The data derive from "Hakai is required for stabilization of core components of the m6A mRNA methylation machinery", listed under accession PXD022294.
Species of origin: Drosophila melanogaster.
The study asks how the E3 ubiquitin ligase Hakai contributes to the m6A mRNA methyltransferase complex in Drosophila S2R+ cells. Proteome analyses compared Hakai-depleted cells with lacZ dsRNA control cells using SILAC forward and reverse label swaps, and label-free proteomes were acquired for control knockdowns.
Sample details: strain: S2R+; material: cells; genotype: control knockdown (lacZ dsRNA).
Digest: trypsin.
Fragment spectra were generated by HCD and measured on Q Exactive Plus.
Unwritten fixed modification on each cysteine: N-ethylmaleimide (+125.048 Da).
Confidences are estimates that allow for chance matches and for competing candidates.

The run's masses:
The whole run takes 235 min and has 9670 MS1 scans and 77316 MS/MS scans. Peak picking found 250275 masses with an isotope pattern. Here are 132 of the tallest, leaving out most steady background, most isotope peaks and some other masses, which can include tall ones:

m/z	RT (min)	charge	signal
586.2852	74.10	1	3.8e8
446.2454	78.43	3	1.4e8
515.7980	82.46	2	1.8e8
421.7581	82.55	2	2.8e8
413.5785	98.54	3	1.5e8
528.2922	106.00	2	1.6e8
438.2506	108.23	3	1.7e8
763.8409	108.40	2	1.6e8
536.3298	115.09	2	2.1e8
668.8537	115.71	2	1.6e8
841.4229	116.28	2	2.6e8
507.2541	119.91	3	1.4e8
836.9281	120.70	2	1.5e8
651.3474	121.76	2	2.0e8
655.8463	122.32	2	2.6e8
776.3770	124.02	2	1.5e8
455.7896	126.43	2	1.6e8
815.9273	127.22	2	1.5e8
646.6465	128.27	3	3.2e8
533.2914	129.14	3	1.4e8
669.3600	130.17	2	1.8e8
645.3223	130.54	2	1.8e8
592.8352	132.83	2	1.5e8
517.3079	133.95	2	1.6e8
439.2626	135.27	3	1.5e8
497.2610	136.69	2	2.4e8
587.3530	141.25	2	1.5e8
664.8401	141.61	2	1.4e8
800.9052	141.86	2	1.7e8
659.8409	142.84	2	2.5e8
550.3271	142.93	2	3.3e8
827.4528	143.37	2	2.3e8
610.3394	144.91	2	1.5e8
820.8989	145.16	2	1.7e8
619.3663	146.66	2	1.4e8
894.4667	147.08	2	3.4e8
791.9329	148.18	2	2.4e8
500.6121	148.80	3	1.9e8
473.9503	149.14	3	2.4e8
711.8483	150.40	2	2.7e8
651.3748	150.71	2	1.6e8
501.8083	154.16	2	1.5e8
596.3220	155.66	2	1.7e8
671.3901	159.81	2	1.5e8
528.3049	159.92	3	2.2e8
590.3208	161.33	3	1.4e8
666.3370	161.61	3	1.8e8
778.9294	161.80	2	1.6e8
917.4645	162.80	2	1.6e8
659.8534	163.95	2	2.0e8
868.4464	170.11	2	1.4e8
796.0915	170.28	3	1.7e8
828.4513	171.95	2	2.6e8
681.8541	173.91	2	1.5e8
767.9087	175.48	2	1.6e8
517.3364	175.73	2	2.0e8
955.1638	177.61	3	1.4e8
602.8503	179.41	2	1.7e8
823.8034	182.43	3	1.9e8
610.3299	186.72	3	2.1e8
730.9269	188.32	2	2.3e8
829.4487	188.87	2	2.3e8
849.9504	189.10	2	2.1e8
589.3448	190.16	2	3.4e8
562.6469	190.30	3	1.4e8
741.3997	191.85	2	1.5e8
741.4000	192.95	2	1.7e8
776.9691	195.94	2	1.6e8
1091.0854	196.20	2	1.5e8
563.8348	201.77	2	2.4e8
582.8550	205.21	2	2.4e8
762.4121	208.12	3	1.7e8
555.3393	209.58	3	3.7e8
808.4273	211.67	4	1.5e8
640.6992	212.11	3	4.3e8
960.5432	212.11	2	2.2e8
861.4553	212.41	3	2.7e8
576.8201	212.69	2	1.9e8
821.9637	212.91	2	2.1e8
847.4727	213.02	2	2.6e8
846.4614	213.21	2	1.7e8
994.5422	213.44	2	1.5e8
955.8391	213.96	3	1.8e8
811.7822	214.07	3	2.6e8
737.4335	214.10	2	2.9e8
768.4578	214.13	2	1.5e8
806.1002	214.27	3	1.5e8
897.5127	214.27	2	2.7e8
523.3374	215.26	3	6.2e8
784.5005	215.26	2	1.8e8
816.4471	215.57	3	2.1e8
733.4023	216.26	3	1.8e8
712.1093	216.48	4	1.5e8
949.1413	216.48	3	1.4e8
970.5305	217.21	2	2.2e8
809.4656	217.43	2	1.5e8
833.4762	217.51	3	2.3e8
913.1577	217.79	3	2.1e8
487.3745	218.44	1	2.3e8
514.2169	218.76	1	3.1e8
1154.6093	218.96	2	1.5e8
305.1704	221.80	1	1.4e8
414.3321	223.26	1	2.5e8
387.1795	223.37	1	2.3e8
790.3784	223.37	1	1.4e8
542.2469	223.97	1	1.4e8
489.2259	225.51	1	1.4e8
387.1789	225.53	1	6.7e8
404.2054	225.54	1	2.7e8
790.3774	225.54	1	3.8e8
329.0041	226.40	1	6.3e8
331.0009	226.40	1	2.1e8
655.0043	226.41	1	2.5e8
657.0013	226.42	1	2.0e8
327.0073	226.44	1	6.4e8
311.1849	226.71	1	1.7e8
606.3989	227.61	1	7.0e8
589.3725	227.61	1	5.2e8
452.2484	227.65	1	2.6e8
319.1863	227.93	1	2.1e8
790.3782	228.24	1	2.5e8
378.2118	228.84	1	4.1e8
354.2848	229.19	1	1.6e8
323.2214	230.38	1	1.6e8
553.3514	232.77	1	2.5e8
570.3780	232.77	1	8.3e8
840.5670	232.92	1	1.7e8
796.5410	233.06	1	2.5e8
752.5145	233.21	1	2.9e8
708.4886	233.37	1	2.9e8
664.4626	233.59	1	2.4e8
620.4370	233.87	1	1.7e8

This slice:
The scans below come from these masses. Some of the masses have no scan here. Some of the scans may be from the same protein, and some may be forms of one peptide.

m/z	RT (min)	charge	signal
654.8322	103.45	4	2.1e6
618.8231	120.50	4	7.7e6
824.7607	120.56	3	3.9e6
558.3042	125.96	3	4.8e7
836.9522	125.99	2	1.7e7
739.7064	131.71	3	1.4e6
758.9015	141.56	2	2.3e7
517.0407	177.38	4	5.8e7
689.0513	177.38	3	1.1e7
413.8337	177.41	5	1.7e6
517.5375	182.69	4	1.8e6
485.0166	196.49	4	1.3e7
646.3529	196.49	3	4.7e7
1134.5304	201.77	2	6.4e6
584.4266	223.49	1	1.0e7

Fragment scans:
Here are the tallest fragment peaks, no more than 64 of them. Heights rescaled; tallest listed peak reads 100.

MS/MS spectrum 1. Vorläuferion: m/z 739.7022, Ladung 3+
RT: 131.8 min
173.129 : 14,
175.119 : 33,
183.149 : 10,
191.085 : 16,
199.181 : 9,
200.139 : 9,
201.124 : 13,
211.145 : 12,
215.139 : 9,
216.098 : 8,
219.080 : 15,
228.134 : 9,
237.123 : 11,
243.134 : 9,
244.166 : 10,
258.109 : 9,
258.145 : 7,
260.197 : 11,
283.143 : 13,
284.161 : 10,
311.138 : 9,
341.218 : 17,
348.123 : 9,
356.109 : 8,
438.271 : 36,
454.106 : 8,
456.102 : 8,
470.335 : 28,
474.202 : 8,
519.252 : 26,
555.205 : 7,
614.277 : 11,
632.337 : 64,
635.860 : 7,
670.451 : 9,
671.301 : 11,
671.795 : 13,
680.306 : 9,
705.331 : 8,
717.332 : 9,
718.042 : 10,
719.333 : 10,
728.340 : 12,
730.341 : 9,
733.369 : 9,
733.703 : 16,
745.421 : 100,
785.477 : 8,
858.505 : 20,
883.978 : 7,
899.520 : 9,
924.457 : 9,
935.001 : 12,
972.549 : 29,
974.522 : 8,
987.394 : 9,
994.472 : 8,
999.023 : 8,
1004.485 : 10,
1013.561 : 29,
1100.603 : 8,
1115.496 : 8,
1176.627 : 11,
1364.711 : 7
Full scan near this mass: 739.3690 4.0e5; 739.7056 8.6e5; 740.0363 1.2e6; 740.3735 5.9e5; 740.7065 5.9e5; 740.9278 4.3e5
Fragment assignments: {"175.119": "y1 +R", "519.252": "y4 +TNE", "632.337": "y5 +L", "745.421": "y6 +I", "858.505": "y7 +I", "972.549": "y8 +N", "1100.603": "y9 +Q", "258.109": "b2 +QE", "680.306": "b12++", "356.109": "b3-NH3", "555.205": "b5-H2O", "987.394": "b9-NH3", "614.277": "b11-H2O++", "671.301": "b12-H2O++", "671.795": "b12-NH3++", "728.340": "b13-NH3++", "733.703": "parent-H2O+++", "200.139": "NI-CO internal", "215.139": "LT internal", "216.098": "TN internal", "228.134": "NI internal", "243.134": "EL internal", "258.145": "EK internal", "341.218": "NII internal"}
Top candidate: QEDAEKSSELQNIILTNER
Confidence: probable

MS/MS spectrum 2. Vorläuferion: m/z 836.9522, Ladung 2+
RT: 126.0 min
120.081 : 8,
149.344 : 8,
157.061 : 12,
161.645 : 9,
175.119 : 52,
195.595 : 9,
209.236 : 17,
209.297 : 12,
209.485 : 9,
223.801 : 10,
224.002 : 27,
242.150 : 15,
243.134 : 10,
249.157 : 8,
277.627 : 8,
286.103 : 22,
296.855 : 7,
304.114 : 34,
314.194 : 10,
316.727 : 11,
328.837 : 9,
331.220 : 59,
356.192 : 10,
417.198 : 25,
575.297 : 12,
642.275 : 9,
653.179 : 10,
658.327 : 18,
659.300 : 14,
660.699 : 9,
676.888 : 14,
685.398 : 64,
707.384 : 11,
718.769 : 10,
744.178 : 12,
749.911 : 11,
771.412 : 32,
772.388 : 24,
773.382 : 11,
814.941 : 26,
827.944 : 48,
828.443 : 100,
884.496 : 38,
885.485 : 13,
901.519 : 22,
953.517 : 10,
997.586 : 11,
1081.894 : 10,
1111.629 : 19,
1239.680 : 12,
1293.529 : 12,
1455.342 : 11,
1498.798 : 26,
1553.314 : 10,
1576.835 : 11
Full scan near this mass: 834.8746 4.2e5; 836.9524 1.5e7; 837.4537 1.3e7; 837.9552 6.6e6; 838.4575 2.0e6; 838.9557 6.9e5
Fragment assignments: {"175.119": "y1 +R", "331.220": "y2 +R", "901.519": "y7", "685.398": "y11++", "304.114": "b3 +SSE", "417.198": "b4 +L", "659.300": "b6 +QN", "772.388": "b7 +I", "1498.798": "b13", "314.194": "y2-NH3", "658.327": "y5-NH3", "771.412": "y6-NH3", "884.496": "y7-NH3", "997.586": "y8-NH3", "1111.629": "y9-NH3", "1239.680": "y10-NH3", "676.888": "y11-NH3++", "157.061": "b2-H2O", "286.103": "b3-H2O", "642.275": "b6-NH3", "827.944": "parent-H2O++", "828.443": "parent-NH3++", "242.150": "LQ internal", "243.134": "EL internal", "356.192": "LQN internal"}
Top candidate: SSELQNIILTNERR
Confidence: probable

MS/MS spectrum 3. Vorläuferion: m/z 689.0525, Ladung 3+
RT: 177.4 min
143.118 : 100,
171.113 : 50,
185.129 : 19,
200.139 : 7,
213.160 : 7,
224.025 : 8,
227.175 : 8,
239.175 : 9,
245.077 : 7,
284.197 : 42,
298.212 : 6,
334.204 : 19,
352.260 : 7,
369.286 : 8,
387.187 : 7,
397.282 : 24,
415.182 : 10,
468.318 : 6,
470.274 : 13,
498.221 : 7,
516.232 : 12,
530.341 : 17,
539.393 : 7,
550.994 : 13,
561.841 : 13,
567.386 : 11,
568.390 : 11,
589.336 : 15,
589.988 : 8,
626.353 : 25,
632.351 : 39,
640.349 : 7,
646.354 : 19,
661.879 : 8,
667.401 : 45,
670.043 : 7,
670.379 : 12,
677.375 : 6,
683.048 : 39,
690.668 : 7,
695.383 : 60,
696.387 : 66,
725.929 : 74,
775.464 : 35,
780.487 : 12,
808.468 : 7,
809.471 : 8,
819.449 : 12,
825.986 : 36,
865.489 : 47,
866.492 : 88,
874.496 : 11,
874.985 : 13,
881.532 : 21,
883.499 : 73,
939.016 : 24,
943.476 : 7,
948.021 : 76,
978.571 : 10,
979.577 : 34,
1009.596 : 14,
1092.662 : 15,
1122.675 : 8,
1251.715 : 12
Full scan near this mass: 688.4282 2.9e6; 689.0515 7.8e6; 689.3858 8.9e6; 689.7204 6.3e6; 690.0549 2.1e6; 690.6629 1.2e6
Fragment assignments: {"530.341": "y4", "667.401": "y5 +H", "334.204": "y5++", "780.487": "y6 +L", "881.532": "y7 +T", "1009.596": "y8 +Q", "1122.675": "y9 +L", "561.841": "y9++", "1251.715": "y10 +E", "725.929": "y12++ +AK", "775.464": "y13++ +V", "825.986": "y14++ +T", "883.499": "y15++ +D", "589.336": "y15+++", "948.021": "y16++ +E", "632.351": "y16+++", "670.043": "y17+++ +L", "171.113": "b2 +GL", "415.182": "b4 +ED", "516.232": "b5 +T", "943.476": "b9", "200.139": "y3-NH3++", "874.496": "y15-H2O++", "874.985": "y15-NH3++", "939.016": "y16-H2O++", "498.221": "b5-H2O", "143.118": "a2", "387.187": "a4", "683.048": "parent-H2O+++", "245.077": "ED internal", "670.379": "y17+++ isotope"}
Top candidate: GLEDTVAKELQTLHNLRK
Confidence: confident
Probable co-eluting peptide: LAVLLGLPQPPTR (2+, m/z 687.93): b2 185.129, b3 284.197, b4 397.282, y4 470.274, b6 567.386, y6 695.383, y7 808.468, y8 865.489, y9 978.571

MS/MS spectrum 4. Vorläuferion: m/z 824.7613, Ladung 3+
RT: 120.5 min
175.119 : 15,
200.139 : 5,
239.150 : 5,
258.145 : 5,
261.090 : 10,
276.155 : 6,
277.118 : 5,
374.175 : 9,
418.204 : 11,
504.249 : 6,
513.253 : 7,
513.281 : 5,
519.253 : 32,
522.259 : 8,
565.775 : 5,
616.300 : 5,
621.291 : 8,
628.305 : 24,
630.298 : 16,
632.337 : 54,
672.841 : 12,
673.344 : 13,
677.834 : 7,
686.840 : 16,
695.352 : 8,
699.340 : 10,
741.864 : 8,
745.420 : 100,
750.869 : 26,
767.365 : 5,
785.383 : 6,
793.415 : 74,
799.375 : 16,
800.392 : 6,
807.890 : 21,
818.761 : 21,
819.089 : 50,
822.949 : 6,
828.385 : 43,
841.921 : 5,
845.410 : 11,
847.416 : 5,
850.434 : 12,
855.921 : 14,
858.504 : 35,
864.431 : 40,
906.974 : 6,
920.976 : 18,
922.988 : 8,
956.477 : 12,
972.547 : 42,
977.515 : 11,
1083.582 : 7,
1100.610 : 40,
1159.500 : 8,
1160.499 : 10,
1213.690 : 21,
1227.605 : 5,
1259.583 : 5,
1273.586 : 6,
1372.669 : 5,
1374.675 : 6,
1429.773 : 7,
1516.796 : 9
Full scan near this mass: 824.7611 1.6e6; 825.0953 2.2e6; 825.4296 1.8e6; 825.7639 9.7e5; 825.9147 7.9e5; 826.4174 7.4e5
Relative to scan 1, the neutral mass is about 255.18 Da heavier. The peaks in common include scan 1's y1, y4, y5, y6, y7, y8 and y9. Moved by the same mass, divided by the ion's charge: that scan's b2 to 513.281 (b4 here), b12++ to 807.890 (b14++ here).
Fragment assignments: {"175.119": "y1 +R", "418.204": "y3 +NE", "519.253": "y4 +T", "632.337": "y5 +L", "745.420": "y6 +I", "858.504": "y7 +I", "972.547": "y8 +N", "1100.610": "y9 +Q", "1213.690": "y10 +L", "1429.773": "y12 +SE", "1516.796": "y13 +S", "822.949": "y14++ +K", "922.988": "y16++ +AE", "513.281": "b4", "628.305": "b5 +D", "699.340": "b6 +A", "828.385": "b7 +E", "956.477": "b8 +K", "522.259": "b9++ +S", "565.775": "b10++ +S", "1259.583": "b11 +E", "630.298": "b11++", "1372.669": "b12 +L", "686.840": "b12++", "750.869": "b13++ +Q", "807.890": "b14++ +N", "864.431": "b15++ +I", "920.976": "b16++ +I", "977.515": "b17++ +L", "1083.582": "y9-NH3", "239.150": "b2-NH3", "513.253": "b9-H2O++", "621.291": "b11-H2O++", "677.834": "b12-H2O++", "741.864": "b13-H2O++", "799.375": "b14-NH3++", "855.921": "b15-NH3++", "800.392": "a7", "818.761": "parent-H2O+++", "819.089": "parent-NH3+++", "258.145": "EK internal"}
Top candidate: VRQEDAEKSSELQNIILTNER
Confidence: confident

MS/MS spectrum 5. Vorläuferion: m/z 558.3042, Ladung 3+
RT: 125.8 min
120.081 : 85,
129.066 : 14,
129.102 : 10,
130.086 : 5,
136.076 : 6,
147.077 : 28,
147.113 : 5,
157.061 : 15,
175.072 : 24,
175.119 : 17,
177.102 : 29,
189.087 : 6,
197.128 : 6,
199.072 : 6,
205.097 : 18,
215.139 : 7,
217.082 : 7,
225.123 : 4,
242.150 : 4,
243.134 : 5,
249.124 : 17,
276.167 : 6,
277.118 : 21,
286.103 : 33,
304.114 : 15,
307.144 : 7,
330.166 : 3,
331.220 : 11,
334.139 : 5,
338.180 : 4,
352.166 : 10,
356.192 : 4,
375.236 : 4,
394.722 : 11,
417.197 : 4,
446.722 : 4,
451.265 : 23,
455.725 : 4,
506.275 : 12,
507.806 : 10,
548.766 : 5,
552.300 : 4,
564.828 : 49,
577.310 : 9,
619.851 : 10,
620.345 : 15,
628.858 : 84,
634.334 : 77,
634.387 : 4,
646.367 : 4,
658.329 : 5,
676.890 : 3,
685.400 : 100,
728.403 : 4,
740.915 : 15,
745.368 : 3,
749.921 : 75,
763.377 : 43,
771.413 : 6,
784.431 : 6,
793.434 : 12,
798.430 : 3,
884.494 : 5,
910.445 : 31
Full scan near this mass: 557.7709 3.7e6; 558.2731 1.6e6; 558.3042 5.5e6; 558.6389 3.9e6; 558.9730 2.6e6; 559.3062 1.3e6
Same neutral mass as scan 2, in a different charge state and at about the same time. Recurring here: scan 2's b3, b4, y1, y2 and y11++.
Fragment assignments: {"175.119": "y1 +R", "331.220": "y2 +R", "338.180": "y5++ +TNE", "394.722": "y6++ +L", "451.265": "y7++ +I", "507.806": "y8++ +I", "564.828": "y9++ +N", "628.858": "y10++ +Q", "685.400": "y11++ +L", "749.921": "y12++ +E", "793.434": "y13++ +S", "175.072": "b2 +SS", "304.114": "b3 +E", "417.197": "b4 +L", "658.329": "y5-NH3", "771.413": "y6-NH3", "884.494": "y7-NH3", "619.851": "y10-H2O++", "620.345": "y10-NH3++", "676.890": "y11-NH3++", "740.915": "y12-H2O++", "784.431": "y13-H2O++", "157.061": "b2-H2O", "286.103": "b3-H2O", "147.077": "a2", "552.300": "parent-H2O+++", "189.087": "SE-CO internal", "197.128": "LT-H2O internal", "199.072": "SE-H2O internal", "215.139": "LT internal", "217.082": "SE internal", "225.123": "EL-H2O internal", "242.150": "LQ internal", "243.134": "EL internal", "330.166": "SEL internal", "356.192": "LQN internal"}
Top candidate: SSELQNIILTNERR
Confidence: confident
Probable co-eluting peptide: GFFEGAMVTR (2+, m/z 557.77): b2 205.097, y2 276.167, b3 352.166, y3 375.236, y4 506.275, y5 577.310, y6 634.334, y7 763.377, y8 910.445

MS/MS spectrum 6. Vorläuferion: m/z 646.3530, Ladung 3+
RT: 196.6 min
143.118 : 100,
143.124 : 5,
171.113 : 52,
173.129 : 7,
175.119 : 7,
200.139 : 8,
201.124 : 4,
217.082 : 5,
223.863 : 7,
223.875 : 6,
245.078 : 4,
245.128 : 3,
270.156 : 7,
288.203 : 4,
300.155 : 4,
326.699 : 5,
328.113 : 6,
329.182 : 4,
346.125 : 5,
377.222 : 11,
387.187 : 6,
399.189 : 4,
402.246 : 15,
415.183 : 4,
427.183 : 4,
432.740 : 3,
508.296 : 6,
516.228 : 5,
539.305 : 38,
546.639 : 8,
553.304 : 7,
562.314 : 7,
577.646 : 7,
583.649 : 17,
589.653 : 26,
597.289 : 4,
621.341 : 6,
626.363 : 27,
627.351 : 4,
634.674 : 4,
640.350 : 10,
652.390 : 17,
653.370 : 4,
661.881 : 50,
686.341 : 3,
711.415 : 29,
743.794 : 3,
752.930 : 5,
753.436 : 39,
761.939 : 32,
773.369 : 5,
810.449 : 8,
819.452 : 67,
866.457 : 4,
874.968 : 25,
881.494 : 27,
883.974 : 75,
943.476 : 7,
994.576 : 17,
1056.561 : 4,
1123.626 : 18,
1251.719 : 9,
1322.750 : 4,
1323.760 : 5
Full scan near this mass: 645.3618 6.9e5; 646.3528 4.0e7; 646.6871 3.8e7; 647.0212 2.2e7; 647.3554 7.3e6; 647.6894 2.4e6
Compared with scan 3, the neutral mass is about 128.10 Da lighter. Recurring here: that scan's b2, b4, b5 and b9. Moved by the same mass, divided by the ion's charge: scan 3's y4 to 402.246 (y3 here), y5 to 539.305 (y4 here), y5++ to 270.156 (y4++ here), y6 to 652.390 (y5 here), y7 to 753.436 (y6 here).
Fragment assignments: {"175.119": "y1 +R", "288.203": "y2 +L", "402.246": "y3 +N", "539.305": "y4 +H", "270.156": "y4++", "652.390": "y5 +L", "326.699": "y5++", "753.436": "y6 +T", "377.222": "y6++", "881.494": "y7 +Q", "994.576": "y8 +L", "1123.626": "y9 +E", "562.314": "y9++", "1251.719": "y10 +K", "626.363": "y10++", "1322.750": "y11 +A", "661.881": "y11++", "711.415": "y12++ +V", "761.939": "y13++ +T", "819.452": "y14++ +D", "546.639": "y14+++", "883.974": "y15++ +E", "589.653": "y15+++", "627.351": "y16+++ +L", "171.113": "b2 +GL", "300.155": "b3 +E", "415.183": "b4 +D", "516.228": "b5 +T", "686.341": "b7 +VA", "943.476": "b9 +KE", "1056.561": "b10 +L", "432.740": "y7-NH3++", "553.304": "y9-H2O++", "653.370": "y11-NH3++", "752.930": "y13-H2O++", "810.449": "y14-H2O++", "874.968": "y15-H2O++", "597.289": "b6-H2O", "143.118": "a2", "387.187": "a4", "640.350": "parent-H2O+++", "173.129": "TV-CO internal", "200.139": "AK internal", "201.124": "TV internal", "217.082": "DT internal", "245.078": "ED internal", "328.113": "EDT-H2O internal", "329.182": "AKE internal", "346.125": "EDT internal", "1323.760": "y11 isotope"}
Top candidate: GLEDTVAKELQTLHNLR
Confidence: confident

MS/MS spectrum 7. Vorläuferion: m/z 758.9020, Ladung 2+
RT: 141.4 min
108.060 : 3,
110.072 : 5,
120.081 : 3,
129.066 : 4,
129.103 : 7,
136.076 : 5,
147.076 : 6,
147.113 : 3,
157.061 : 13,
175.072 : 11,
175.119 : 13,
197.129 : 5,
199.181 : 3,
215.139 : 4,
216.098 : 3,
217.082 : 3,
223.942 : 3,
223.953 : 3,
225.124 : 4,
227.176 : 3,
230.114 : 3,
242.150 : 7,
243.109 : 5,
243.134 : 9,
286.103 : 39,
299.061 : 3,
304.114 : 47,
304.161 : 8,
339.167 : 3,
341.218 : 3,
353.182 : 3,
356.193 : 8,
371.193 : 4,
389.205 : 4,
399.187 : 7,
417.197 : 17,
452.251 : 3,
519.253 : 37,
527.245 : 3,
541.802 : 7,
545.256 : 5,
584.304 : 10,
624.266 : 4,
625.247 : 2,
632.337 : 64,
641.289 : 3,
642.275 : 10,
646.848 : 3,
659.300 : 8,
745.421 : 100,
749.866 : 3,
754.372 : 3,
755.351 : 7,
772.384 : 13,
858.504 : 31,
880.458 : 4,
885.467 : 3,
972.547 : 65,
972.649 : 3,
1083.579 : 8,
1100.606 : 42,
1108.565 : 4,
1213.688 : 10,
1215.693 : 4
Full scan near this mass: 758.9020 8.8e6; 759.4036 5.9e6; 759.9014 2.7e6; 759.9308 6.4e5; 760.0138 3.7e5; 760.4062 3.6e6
Against scan 2, the neutral mass is about 156.10 Da lighter. Shared peaks include scan 2's b3, b4, b6, b7 and y1. Moved by the same mass: that scan's y7 to 745.421 (y6 here).
Fragment assignments: {"175.119": "y1 +R", "304.161": "y2 +E", "519.253": "y4 +TN", "632.337": "y5 +L", "745.421": "y6 +I", "858.504": "y7 +I", "972.547": "y8 +N", "1100.606": "y9 +Q", "1213.688": "y10 +L", "175.072": "b2 +SS", "304.114": "b3 +E", "417.197": "b4 +L", "545.256": "b5 +Q", "659.300": "b6 +N", "772.384": "b7 +I", "885.467": "b8 +I", "1083.579": "y9-NH3", "541.802": "y9-H2O++", "157.061": "b2-H2O", "286.103": "b3-H2O", "399.187": "b4-H2O", "527.245": "b5-H2O", "641.289": "b6-H2O", "642.275": "b6-NH3", "754.372": "b7-H2O", "755.351": "b7-NH3", "147.076": "a2", "389.205": "a4", "197.129": "LT-H2O internal", "199.181": "II-CO internal", "215.139": "LT internal", "216.098": "TN internal", "217.082": "SE internal", "225.124": "EL-H2O internal", "227.176": "II internal", "242.150": "LQ internal", "243.109": "QN internal", "243.134": "EL internal", "341.218": "NII internal", "353.182": "ELQ-H2O internal", "356.193": "LQN internal", "371.193": "ELQ internal"}
Top candidate: SSELQNIILTNER
Confidence: confident

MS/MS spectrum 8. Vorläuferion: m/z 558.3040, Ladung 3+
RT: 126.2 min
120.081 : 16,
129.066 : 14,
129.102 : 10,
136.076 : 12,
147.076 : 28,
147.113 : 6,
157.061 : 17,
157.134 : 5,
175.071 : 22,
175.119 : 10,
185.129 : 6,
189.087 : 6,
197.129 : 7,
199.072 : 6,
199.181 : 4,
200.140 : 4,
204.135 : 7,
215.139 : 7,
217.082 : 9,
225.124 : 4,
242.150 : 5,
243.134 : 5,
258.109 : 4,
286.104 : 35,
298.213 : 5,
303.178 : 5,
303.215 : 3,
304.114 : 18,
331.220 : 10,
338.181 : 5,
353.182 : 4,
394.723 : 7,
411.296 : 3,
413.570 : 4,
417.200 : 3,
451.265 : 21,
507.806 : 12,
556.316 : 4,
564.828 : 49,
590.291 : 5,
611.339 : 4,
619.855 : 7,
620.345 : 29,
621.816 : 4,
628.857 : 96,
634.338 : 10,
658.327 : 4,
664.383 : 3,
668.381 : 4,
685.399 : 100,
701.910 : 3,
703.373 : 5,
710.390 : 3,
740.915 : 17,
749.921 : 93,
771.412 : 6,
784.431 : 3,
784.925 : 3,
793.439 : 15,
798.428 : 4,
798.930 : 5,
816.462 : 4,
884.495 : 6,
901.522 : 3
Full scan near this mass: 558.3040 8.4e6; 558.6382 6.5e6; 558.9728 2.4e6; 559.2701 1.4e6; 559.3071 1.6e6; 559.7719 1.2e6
Same neutral mass as scan 2, in a different charge state and at about the same time. Shared peaks include that scan's b3, b4, y1, y2, y7 and y11++.
Fragment assignments: {"175.119": "y1 +R", "331.220": "y2 +R", "338.181": "y5++ +TNE", "394.723": "y6++ +L", "901.522": "y7 +I", "451.265": "y7++", "507.806": "y8++ +I", "564.828": "y9++ +N", "628.857": "y10++ +Q", "685.399": "y11++ +L", "749.921": "y12++ +E", "793.439": "y13++ +S", "175.071": "b2 +SS", "304.114": "b3 +E", "417.200": "b4 +L", "658.327": "y5-NH3", "771.412": "y6-NH3", "884.495": "y7-NH3", "556.316": "y9-NH3++", "619.855": "y10-H2O++", "620.345": "y10-NH3++", "740.915": "y12-H2O++", "784.431": "y13-H2O++", "784.925": "y13-NH3++", "157.061": "b2-H2O", "286.104": "b3-H2O", "147.076": "a2", "189.087": "SE-CO internal", "197.129": "LT-H2O internal", "199.072": "SE-H2O internal", "215.139": "LT internal", "217.082": "SE internal", "225.124": "EL-H2O internal", "242.150": "LQ internal", "243.134": "EL internal"}
Top candidate: SSELQNIILTNERR
Confidence: confident

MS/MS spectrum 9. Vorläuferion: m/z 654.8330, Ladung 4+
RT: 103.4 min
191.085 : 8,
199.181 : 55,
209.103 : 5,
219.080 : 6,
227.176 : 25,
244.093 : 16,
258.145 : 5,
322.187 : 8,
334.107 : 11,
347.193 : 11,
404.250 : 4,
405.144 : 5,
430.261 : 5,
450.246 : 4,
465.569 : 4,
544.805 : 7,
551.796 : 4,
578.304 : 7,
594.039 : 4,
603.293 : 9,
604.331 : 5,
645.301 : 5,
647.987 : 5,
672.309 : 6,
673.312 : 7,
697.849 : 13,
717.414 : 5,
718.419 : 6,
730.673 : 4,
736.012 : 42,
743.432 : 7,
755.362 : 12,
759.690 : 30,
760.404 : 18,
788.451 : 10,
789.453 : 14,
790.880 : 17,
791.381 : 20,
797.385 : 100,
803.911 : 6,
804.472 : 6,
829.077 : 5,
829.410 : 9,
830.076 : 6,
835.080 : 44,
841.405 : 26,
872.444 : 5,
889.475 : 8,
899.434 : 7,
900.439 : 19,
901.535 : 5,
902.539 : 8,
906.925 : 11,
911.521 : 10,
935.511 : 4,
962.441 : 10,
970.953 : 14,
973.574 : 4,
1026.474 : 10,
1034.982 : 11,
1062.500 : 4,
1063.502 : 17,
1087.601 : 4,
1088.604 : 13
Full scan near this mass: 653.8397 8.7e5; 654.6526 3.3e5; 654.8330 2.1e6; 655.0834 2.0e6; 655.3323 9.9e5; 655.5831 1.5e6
Fragment assignments: {"347.193": "y3 +AEK", "551.796": "y9++", "697.849": "y11++ +YE", "465.569": "y11+++", "755.362": "y12++ +D", "790.880": "y13++ +A", "841.405": "y14++ +T", "906.925": "y15++ +M", "970.953": "y16++ +Q", "1034.982": "y17++ +Q", "736.012": "y18+++ +H", "759.690": "y19+++ +A", "797.385": "y20+++ +L", "835.080": "y21+++ +L", "227.176": "b2 +LL", "804.472": "b7", "935.511": "b8 +M", "258.145": "y2-H2O", "962.441": "y16-NH3++", "1026.474": "y17-NH3++", "199.181": "a2", "209.103": "AH internal", "322.187": "LAH internal", "450.246": "LAHQ internal", "791.381": "y13++ isotope"}
Top candidate: LLLAHQQMTADYEKVRQEDAEK
Confidence: confident
Probable co-eluting peptide: SAAKPSLYAYPAPLEEKK (3+, m/z 655.02): y3 404.250, y6 743.432, b9 889.475, y8 911.521

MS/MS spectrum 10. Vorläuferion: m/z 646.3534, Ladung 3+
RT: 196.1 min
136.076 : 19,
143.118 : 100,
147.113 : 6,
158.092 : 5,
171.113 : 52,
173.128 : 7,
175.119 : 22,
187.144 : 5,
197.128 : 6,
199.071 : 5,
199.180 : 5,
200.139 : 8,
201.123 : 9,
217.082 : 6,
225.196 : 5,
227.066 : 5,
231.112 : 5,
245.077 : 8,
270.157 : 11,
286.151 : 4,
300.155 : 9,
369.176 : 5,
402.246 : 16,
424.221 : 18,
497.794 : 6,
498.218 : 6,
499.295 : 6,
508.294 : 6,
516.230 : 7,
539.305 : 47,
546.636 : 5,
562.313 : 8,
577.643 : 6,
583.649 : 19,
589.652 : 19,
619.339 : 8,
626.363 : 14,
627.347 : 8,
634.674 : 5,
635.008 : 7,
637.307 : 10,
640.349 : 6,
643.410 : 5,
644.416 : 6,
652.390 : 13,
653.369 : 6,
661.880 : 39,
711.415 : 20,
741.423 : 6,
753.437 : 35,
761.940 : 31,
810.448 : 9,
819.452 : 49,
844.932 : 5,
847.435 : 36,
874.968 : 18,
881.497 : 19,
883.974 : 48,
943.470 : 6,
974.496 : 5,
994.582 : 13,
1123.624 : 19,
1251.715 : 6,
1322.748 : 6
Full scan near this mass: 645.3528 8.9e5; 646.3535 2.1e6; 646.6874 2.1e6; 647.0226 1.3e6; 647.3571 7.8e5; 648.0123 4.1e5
The same precursor as scan 6 and at about the same time. The peaks in common include scan 6's y11++, y12++, y13++, y14++, y14+++, y15++, y15+++ and y16+++.
Fragment assignments: {"175.119": "y1 +R", "402.246": "y3 +NL", "539.305": "y4 +H", "270.157": "y4++", "652.390": "y5 +L", "753.437": "y6 +T", "881.497": "y7 +Q", "994.582": "y8 +L", "497.794": "y8++", "1123.624": "y9 +E", "562.313": "y9++", "1251.715": "y10 +K", "626.363": "y10++", "1322.748": "y11 +A", "661.880": "y11++", "711.415": "y12++ +V", "761.940": "y13++ +T", "819.452": "y14++ +D", "546.636": "y14+++", "883.974": "y15++ +E", "589.652": "y15+++", "627.347": "y16+++ +L", "171.113": "b2 +GL", "300.155": "b3 +E", "516.230": "b5 +DT", "943.470": "b9", "158.092": "y1-NH3", "653.369": "y11-NH3++", "810.448": "y14-H2O++", "874.968": "y15-H2O++", "498.218": "b5-H2O", "143.118": "a2", "640.349": "parent-H2O+++", "173.128": "TV-CO internal", "199.071": "DT-H2O internal", "200.139": "AK internal", "201.123": "TV internal", "217.082": "DT internal", "227.066": "ED-H2O internal", "245.077": "ED internal"}
Top candidate: GLEDTVAKELQTLHNLR
Confidence: confident

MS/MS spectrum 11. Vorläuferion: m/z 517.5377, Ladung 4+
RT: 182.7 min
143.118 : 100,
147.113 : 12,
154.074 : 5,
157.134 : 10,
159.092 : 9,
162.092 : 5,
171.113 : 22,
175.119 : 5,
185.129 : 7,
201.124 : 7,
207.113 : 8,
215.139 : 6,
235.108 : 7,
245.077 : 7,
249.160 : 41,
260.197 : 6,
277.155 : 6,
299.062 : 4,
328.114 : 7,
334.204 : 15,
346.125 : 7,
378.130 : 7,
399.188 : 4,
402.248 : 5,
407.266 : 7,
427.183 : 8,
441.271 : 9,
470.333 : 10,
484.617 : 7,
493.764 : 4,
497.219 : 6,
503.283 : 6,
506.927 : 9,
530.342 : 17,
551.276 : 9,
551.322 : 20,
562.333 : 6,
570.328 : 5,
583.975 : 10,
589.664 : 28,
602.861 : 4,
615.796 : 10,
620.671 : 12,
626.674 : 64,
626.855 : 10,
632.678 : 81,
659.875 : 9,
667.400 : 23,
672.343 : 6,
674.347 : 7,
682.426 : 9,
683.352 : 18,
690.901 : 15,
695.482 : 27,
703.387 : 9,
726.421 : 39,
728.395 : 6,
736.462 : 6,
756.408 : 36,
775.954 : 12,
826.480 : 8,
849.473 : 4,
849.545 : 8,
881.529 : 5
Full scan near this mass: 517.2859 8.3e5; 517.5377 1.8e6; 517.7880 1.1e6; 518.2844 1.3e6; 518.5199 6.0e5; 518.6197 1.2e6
Fragment assignments: {"147.113": "y1 +K", "530.342": "y4 +NLR", "667.400": "y5 +H", "334.204": "y5++", "881.529": "y7 +TL", "441.271": "y7++", "562.333": "y9++ +LQ[+0.9840]", "626.855": "y10++ +E", "690.901": "y11++ +K", "726.421": "y12++ +A", "484.617": "y12+++", "775.954": "y13++ +V", "826.480": "y14++ +T", "551.322": "y14+++", "589.664": "y15+++ +D", "632.678": "y16+++ +E", "171.113": "b2 +GL", "143.118": "a2", "201.124": "TV internal", "215.139": "TL internal", "245.077": "ED internal", "328.114": "EDT-H2O internal", "346.125": "EDT internal"}
Top candidate: GLEDTVAKELQ[+0.9840]TLHNLRK with an M+1 precursor
Confidence: possible

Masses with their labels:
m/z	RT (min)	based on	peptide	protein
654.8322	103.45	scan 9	LLLAHQQMTADYEKVRQEDAEK	Khc
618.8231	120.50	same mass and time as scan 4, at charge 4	VRQEDAEKSSELQNIILTNER	Khc
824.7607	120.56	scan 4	VRQEDAEKSSELQNIILTNER	Khc
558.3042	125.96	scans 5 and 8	SSELQNIILTNERR	Khc
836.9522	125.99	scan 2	SSELQNIILTNERR	Khc
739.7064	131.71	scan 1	QEDAEKSSELQNIILTNER	Khc
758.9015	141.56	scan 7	SSELQNIILTNER	Khc
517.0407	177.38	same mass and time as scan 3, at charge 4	GLEDTVAKELQTLHNLRK	Khc
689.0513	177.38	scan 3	GLEDTVAKELQTLHNLRK	Khc
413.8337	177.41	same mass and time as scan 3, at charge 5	GLEDTVAKELQTLHNLRK	Khc
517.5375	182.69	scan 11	GLEDTVAKELQ[+0.9840]TLHNLRK with an M+1 precursor (uncertain)	Khc, if the peptide is right
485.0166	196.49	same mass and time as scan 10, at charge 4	GLEDTVAKELQTLHNLR	Khc
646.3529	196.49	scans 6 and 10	GLEDTVAKELQTLHNLR	Khc
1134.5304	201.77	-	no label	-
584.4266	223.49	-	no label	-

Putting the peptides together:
- Scans 1, 2, 3, 4, 5, 6, 7, 8, 9 and 10: 7 peptides of Kinesin heavy chain (Khc, P17210). These scans cover residues 761-796 and 805-822 of its 975 residues. Scan 11 may belong here too.